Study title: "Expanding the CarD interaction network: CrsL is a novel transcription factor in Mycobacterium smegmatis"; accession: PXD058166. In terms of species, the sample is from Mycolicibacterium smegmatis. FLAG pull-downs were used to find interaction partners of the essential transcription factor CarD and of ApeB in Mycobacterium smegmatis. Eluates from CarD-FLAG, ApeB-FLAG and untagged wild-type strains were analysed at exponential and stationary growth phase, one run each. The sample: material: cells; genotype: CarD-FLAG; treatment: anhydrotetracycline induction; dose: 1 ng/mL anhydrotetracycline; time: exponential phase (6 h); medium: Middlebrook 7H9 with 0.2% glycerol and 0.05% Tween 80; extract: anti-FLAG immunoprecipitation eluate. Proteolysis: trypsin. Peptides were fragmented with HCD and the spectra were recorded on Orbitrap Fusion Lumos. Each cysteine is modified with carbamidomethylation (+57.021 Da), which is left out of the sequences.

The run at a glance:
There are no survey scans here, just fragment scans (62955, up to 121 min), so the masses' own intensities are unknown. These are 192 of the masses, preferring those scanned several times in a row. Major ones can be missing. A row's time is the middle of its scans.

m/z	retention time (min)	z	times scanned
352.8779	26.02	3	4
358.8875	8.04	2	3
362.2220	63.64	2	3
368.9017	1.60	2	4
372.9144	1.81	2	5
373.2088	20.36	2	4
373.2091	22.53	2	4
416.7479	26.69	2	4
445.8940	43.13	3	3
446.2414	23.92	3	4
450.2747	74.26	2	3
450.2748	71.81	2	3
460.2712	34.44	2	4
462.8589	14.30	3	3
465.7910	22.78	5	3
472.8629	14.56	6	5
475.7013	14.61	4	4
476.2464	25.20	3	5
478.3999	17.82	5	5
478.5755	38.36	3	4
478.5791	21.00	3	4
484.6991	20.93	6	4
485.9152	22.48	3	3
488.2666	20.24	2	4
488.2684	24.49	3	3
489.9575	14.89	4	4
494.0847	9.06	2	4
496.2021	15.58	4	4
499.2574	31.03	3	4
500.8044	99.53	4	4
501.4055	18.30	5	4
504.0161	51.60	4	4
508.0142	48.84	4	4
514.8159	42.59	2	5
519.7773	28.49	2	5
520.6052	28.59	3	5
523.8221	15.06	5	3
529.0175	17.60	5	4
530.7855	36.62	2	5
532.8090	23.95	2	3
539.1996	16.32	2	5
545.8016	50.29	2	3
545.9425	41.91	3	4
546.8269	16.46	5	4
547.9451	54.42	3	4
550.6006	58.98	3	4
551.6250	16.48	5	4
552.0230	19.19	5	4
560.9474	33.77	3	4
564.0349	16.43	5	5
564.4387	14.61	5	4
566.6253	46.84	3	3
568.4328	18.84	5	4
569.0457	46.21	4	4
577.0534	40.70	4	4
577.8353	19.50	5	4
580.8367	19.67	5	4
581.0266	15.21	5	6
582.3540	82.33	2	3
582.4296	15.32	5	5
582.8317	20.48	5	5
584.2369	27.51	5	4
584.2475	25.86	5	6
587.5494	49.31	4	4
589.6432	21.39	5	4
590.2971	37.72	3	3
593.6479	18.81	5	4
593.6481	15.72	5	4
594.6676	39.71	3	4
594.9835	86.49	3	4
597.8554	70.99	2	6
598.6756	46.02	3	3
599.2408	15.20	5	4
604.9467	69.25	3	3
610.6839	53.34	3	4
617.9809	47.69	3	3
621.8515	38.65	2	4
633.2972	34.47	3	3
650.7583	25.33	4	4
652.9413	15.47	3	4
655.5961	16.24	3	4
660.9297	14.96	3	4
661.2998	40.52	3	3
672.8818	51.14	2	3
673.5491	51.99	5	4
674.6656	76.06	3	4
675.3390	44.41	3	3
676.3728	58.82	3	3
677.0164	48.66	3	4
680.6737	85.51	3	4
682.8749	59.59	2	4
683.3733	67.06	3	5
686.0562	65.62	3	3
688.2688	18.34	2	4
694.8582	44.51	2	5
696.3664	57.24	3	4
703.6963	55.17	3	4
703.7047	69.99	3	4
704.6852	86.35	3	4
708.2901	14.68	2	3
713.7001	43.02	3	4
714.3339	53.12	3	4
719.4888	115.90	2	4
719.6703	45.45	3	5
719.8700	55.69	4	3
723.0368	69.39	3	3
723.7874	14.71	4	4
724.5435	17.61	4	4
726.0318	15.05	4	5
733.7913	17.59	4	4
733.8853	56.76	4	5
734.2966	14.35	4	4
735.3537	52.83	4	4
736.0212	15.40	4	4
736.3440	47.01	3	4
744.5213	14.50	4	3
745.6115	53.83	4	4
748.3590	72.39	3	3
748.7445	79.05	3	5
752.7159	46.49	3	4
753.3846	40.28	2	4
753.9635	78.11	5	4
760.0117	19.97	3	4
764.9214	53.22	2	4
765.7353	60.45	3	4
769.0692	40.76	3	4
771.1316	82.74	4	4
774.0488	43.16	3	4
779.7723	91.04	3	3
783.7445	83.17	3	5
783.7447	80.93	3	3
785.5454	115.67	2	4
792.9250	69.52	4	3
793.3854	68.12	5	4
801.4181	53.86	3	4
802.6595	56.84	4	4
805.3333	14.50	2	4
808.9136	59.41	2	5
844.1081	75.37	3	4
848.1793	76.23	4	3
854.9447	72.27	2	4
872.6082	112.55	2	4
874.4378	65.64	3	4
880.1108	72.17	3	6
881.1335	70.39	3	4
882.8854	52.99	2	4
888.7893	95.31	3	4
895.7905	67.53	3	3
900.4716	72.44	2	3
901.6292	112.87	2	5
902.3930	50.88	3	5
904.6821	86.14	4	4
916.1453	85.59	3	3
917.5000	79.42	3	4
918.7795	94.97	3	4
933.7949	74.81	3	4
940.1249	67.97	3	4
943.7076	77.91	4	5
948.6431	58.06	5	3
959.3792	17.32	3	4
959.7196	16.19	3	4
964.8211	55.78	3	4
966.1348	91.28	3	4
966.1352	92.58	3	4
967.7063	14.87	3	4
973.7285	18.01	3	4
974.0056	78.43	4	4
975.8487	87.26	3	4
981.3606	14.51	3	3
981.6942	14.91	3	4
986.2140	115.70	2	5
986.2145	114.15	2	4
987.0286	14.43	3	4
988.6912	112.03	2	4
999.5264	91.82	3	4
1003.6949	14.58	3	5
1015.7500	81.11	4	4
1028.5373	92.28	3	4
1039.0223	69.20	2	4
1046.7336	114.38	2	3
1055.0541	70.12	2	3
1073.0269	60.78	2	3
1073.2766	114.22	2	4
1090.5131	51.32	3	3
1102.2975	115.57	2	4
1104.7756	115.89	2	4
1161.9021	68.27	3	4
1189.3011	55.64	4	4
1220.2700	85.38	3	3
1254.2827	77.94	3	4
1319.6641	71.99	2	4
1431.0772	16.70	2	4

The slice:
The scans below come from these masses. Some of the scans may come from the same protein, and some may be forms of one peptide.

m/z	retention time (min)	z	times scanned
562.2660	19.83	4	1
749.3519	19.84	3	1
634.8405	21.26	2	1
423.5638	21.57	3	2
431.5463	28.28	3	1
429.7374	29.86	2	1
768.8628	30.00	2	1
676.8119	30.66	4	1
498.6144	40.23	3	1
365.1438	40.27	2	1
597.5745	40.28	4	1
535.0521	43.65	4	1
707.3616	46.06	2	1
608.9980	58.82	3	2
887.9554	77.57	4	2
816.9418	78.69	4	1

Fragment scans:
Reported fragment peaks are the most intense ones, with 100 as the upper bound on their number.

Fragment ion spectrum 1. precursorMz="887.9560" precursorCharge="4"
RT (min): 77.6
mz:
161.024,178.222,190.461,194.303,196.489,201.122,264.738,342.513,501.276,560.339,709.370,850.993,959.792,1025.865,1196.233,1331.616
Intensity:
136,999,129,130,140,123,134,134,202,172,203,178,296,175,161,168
Top hit: SLLFVIPWGSHWIVGTTDTDWSLDLAHPAASR [about even, 60%]; else something else [about even, 40%]
Interpreted peaks:
b2 201.122
y5 501.276
b5 560.339
y7 709.370

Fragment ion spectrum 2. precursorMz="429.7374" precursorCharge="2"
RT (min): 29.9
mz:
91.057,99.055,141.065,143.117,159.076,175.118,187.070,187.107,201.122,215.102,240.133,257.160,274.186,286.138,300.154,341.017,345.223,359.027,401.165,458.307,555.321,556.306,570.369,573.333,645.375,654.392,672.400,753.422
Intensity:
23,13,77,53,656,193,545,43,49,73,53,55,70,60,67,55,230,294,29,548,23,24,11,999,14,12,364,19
Top hit: DAVDLAVR [almost certain, 99%]
Interpreted peaks:
a2 159.076
y1 175.118
b2 187.070
internal VD-28 187.107
internal VD 215.102
y2-17 257.160
y2 274.186
b3 286.138
internal DLA 300.154
y3 345.223
b4 401.165
y4 458.307
y5-18 555.321
y5-17 556.306
y5 573.333
y6-18 654.392
y6 672.400

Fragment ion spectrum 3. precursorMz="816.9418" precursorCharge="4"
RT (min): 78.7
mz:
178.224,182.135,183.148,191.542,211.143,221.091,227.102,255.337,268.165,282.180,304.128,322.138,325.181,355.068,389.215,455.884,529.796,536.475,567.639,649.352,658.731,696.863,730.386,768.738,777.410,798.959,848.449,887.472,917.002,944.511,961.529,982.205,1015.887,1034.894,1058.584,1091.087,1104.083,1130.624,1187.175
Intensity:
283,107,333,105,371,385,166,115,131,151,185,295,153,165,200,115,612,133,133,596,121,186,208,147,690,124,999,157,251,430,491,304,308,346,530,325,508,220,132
Top hit: YGTLTDELLEIIAHRPDLGVPLAGAPEYLK [highly likely, 90%]
Interpreted peaks:
internal PL-28 183.148
internal PL 211.143
b2 221.091
internal PE 227.102
internal PLA 282.180
b3-18 304.128
b3 322.138
y5^2 325.181
y10^2 529.796
y5 649.352
b21^3 768.738
y7 777.410
y8 848.449
y17^2 917.002
y9-17 944.511
y9 961.529
y10 1058.584
b20^2 1104.083

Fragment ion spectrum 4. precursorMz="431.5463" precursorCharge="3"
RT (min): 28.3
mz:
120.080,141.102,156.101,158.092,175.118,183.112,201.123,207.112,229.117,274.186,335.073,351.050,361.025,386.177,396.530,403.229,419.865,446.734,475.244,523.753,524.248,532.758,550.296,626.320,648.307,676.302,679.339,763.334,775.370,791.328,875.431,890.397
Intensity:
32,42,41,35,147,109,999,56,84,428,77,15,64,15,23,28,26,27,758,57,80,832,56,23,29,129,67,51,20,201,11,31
Top hit: DLDGGREFEVR [almost certain, 99%]
Interpreted peaks:
immonium F 120.080
y1-17 158.092
y1 175.118
a2 201.123
b2 229.117
y2 274.186
internal DGGR 386.177
y3 403.229
y7^2 446.734
y8^2 475.244
y9-18^2 523.753
y9-17^2 524.248
y9^2 532.758
y4 550.296
y5 679.339
y7-17 875.431
b8 890.397

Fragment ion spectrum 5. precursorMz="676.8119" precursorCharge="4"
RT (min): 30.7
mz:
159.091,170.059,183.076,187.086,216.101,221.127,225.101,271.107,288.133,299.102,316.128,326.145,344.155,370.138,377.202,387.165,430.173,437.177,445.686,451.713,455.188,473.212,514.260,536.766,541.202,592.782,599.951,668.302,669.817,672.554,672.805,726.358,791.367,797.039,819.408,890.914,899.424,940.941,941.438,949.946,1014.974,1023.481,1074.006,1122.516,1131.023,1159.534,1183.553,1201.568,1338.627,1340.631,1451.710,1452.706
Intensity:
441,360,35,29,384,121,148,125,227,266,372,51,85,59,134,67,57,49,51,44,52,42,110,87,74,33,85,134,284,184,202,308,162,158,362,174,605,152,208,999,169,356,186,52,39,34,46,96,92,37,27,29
Top hit: WEAGNTFTCSVLHEGLHNHHTEK [almost certain, 99%]
Interpreted peaks:
immonium W 159.091
a2 288.133
b2 316.128
internal AGNT 344.155
y3 377.202
b3 387.165
y7^2 451.713
y4 514.260
y9^2 536.766
b5-17 541.202
y15^3 599.951
y11^2 669.817
precursor-17^4 672.554
precursor-17^4 13C 672.805
y12^2 726.358
y21^3 797.039
y14^2 819.408
y15-17^2 890.914
y15^2 899.424
y16-18^2 940.941
y16-17^2 941.438
y16^2 949.946
y17-17^2 1014.974
y17^2 1023.481
y18^2 1074.006
y19-17^2 1122.516
y19^2 1131.023
y20^2 1159.534
y10-18 1183.553
y10 1201.568
y11 1338.627
y12 1451.710
y12 13C 1452.706

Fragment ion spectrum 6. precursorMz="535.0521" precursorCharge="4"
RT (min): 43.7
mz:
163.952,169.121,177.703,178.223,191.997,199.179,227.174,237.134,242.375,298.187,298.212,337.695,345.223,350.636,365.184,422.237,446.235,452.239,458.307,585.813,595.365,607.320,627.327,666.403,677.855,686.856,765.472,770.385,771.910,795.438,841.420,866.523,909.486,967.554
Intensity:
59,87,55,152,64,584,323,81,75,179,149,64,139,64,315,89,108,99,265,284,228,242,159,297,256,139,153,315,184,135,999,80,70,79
Top hit: RRTAEDTGLAVTTVAHLLGR [highly likely, 90%]
Interpreted peaks:
internal LL-28 199.179
internal LL 227.174
y5^2 298.187
y3 345.223
b6^2 365.184
y4 458.307
b11^2 585.813
y5 595.365
b12-18^2 627.327
y6 666.403
b13-18^2 677.855
b13^2 686.856
y7 765.472
b15^2 771.910
y8 866.523
y9 967.554

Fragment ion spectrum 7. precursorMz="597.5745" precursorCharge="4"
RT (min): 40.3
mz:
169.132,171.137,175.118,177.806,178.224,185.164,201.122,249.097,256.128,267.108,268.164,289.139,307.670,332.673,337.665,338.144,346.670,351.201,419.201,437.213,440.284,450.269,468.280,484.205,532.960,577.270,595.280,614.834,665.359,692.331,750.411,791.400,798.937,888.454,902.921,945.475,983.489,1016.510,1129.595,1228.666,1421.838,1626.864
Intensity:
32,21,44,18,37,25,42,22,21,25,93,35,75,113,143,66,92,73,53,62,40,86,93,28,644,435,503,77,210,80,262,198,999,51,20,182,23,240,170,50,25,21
Top hit: EHAVASPVPGLTVIAGGKYTTYR [almost certain, 99%]
Interpreted peaks:
y1 175.118
internal TV 201.122
b2-18 249.097
internal ASP 256.128
b2 267.108
internal PGL 268.164
b6-18^2 289.139
b7-18^2 337.665
b3 338.144
b7^2 346.670
internal PVPG 351.201
b4-18 419.201
b4 437.213
internal PGLTV 468.280
y15^3 532.960
b6-18 577.270
b6 595.280
y11^2 614.834
y12^2 665.359
b7 692.331
b16^2 750.411
b8 791.400
y15^2 798.937
b9 888.454
b10 945.475
y9 1016.510
y10 1129.595
y11 1228.666

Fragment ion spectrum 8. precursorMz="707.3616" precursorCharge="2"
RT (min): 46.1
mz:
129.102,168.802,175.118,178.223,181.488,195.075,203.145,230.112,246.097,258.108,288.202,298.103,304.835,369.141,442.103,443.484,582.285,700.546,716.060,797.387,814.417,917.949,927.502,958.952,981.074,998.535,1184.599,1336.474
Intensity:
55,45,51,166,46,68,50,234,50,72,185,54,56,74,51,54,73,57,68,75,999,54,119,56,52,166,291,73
Top hit: TQGEALPWQDLR [almost certain, 99%]
Interpreted peaks:
y1 175.118
b2 230.112
internal GEA 258.108
y2 288.202
b6-18 582.285
y6-17 797.387
y6 814.417
y7 927.502
y8 998.535
y10 1184.599

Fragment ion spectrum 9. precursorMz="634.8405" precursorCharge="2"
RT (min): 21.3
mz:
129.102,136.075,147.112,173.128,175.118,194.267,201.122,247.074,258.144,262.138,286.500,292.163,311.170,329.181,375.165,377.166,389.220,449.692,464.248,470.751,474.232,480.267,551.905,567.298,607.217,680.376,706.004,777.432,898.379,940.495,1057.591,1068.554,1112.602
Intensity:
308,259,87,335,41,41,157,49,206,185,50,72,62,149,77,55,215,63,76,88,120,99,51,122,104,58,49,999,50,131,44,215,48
Top hit: TVGAYPLSPAHR [almost certain, 99%]
Interpreted peaks:
immonium Y 136.075
a2 173.128
y1 175.118
b2 201.122
b3 258.144
b4-18 311.170
b4 329.181
y7^2 389.220
y8^2 470.751
b5-18 474.232
y4 480.267
y5 567.298
y6 680.376
y7 777.432
y8 940.495
y10 1068.554

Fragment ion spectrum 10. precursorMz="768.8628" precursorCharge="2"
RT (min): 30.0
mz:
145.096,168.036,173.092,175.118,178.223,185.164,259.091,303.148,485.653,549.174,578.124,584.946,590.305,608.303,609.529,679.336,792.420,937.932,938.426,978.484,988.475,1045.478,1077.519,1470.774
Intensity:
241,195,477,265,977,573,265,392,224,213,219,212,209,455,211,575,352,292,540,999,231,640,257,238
Top hit: TAEEQGELAFQDAK [highly likely, 90%]
Interpreted peaks:
a2 145.096
b2 173.092
y5 608.303
y6 679.336
y7 792.420
y9 978.484

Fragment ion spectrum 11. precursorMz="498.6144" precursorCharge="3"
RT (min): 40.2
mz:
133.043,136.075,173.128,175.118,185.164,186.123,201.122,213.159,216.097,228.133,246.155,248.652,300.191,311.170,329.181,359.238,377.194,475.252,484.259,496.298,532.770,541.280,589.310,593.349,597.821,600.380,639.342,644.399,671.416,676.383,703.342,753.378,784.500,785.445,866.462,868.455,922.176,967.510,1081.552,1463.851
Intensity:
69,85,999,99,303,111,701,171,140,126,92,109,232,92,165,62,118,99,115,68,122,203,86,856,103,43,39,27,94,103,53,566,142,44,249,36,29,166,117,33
Top hit: SLVLNTLCPHLAR [almost certain, 99%]
Interpreted peaks:
immonium C(cam) 133.043
a2 173.128
y1 175.118
internal LV-28 185.164
b2 201.122
internal LV 213.159
internal NT 216.097
internal LN 228.133
y2 246.155
y4^2 248.652
b3 300.191
internal LNT-18 311.170
internal LNT 329.181
y3 359.238
y6^2 377.194
y8-18^2 475.252
y8^2 484.259
y4 496.298
y9-17^2 532.770
y9^2 541.280
y10-17^2 589.310
y5 593.349
y10^2 597.821
y6 753.378
y7 866.462
y8 967.510
y9 1081.552

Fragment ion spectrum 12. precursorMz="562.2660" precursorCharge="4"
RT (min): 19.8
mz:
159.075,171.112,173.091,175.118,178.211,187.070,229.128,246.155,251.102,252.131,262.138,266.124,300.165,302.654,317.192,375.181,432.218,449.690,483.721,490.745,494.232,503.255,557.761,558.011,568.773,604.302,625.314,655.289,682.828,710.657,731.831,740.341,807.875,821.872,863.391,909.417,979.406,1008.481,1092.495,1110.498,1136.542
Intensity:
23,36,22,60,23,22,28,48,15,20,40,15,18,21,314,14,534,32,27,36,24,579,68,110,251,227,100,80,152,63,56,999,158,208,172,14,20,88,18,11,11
Top hit: VAAERESQHQLDDYTADAAR [almost certain, 99%]
Interpreted peaks:
internal AD-28 159.075
b2 171.112
internal TA 173.091
y1 175.118
internal AD 187.070
y2-17 229.128
y2 246.155
y5^2 252.131
internal QH 266.124
y3-17 300.165
y6^2 302.654
y3 317.192
y7-18^2 375.181
y4 432.218
internal HQLD 494.232
y5 503.255
precursor-18^4 557.761
precursor-17^4 558.011
b10^2 568.773
y6 604.302
b11^2 625.314
b12^2 682.828
b13-17^2 731.831
b13^2 740.341
b14^2 821.872
b15-18^2 863.391
y9-18 979.406
b9 1008.481
y10-18 1092.495
y10 1110.498
b10 1136.542

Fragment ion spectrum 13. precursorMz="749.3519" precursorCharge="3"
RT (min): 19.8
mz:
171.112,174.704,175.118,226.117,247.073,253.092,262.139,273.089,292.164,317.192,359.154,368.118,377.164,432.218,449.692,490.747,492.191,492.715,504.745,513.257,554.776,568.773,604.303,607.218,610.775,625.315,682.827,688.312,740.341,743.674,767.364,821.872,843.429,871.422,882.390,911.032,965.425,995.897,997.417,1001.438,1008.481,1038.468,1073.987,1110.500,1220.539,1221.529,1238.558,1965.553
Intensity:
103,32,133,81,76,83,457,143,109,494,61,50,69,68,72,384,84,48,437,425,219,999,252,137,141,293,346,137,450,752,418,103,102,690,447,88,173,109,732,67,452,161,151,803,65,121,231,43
Same neutral mass as scan 12, in a different charge state and at about the same time. Recurring here: that scan's b12^2, b13^2, b14^2, y1, y3, y4, y6 and y10.
Top hit: VAAERESQHQLDDYTADAAR [almost certain, 99%]
Interpreted peaks:
b2 171.112
y1 175.118
y3 317.192
internal TADA 359.154
y4 432.218
b9^2 504.745
b10^2 568.773
y6 604.303
y11-18^2 610.775
b11^2 625.315
b12^2 682.827
y12^2 688.312
b13^2 740.341
precursor-17^3 743.674
y7 767.364
b14^2 821.872
a8 843.429
b8 871.422
y8 882.390
b17^2 965.425
y9 997.417
b9 1008.481
y18^2 1038.468
y19^2 1073.987
y10 1110.500
y11-18 1220.539
y11-17 1221.529
y11 1238.558

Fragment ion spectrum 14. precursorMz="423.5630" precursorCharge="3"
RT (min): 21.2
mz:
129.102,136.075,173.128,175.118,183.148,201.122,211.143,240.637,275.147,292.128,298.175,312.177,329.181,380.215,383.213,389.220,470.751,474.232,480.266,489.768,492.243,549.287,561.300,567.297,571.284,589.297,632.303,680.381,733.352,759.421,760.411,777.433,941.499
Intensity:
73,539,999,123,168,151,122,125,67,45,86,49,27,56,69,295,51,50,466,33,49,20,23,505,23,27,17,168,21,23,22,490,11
The same neutral mass as scan 9, in a different charge state and at about the same time. Recurring here: that scan's b4, y1, y4, y5, y6, y7, y7^2 and y8^2.
Top hit: TVGAYPLSPAHR [almost certain, 99%]
Interpreted peaks:
immonium Y 136.075
a2 173.128
y1 175.118
internal PL-28 183.148
b2 201.122
internal PL 211.143
y4^2 240.637
y5-18^2 275.147
internal GAY 292.128
internal PLS 298.175
y2 312.177
b4 329.181
y7-18^2 380.215
y3 383.213
y7^2 389.220
y8^2 470.751
b5-18 474.232
y4 480.266
b5 492.243
y5-18 549.287
a6 561.300
y5 567.297
b6-18 571.284
b6 589.297
y6 680.381
y7-18 759.421
y7-17 760.411
y7 777.433

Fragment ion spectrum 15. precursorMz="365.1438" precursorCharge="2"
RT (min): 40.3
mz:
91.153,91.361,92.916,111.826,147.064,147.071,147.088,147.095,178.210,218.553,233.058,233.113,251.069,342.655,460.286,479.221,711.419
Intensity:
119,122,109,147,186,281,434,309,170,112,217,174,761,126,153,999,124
Top hit: unassigned

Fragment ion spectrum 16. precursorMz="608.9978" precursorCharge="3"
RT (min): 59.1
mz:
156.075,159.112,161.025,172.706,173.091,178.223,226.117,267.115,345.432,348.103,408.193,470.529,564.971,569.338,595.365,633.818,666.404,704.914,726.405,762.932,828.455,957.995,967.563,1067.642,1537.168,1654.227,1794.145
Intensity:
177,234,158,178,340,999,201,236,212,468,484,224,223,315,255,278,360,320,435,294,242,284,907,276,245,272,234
Relative to scan 6, the neutral mass is about 312.21 Da lighter. The peaks in common include scan 6's y5, y6 and y9.
Top hit: TAEDTGLAVTTVAHLLGR [highly likely, 90%]
Interpreted peaks:
b2 173.091
y11^2 569.338
y5 595.365
y6 666.404
y14^2 704.914
y9 967.563

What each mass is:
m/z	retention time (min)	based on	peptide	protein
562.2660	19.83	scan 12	VAAERESQHQLDDYTADAAR	Glycerol-3-phosphate dehydrogenase (A0R730)
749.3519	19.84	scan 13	VAAERESQHQLDDYTADAAR	Glycerol-3-phosphate dehydrogenase (A0R730)
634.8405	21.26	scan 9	TVGAYPLSPAHR	Glycerol-3-phosphate dehydrogenase (A0R730)
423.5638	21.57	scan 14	TVGAYPLSPAHR	Glycerol-3-phosphate dehydrogenase (A0R730)
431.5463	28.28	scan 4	DLDGGREFEVR	Glycerol-3-phosphate dehydrogenase (A0R730)
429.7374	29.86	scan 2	DAVDLAVR	Glycerol-3-phosphate dehydrogenase (A0R730)
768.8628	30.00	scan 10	TAEEQGELAFQDAK	-
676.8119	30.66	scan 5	WEAGNTFTCSVLHEGLHNHHTEK	-
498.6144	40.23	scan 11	SLVLNTLCPHLAR	Glycerol-3-phosphate dehydrogenase (A0R730)
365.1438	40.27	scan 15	no label	-
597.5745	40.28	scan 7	EHAVASPVPGLTVIAGGKYTTYR	Glycerol-3-phosphate dehydrogenase (A0R730)
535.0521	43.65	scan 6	RRTAEDTGLAVTTVAHLLGR	Glycerol-3-phosphate dehydrogenase (A0R730)
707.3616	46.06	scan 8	TQGEALPWQDLR	Secreted protein (A0R5I4)
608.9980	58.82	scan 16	TAEDTGLAVTTVAHLLGR	Glycerol-3-phosphate dehydrogenase (A0R730)
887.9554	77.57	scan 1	SLLFVIPWGSHWIVGTTDTDWSLDLAHPAASR (uncertain)	Glycerol-3-phosphate dehydrogenase (A0R730), if the peptide is right
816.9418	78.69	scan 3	YGTLTDELLEIIAHRPDLGVPLAGAPEYLK	Glycerol-3-phosphate dehydrogenase (A0R730)

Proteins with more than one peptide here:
- Scans 2, 3, 4, 6, 7, 9, 11, 12, 13, 14 and 16: 9 peptides of Glycerol-3-phosphate dehydrogenase (MSMEG_6761, A0R730). These scans cover residues 2-13, 93-105, 215-225, 358-380, 385-392, 422-471 and 537-556 of its 568 residues. Scan 1 may belong here too.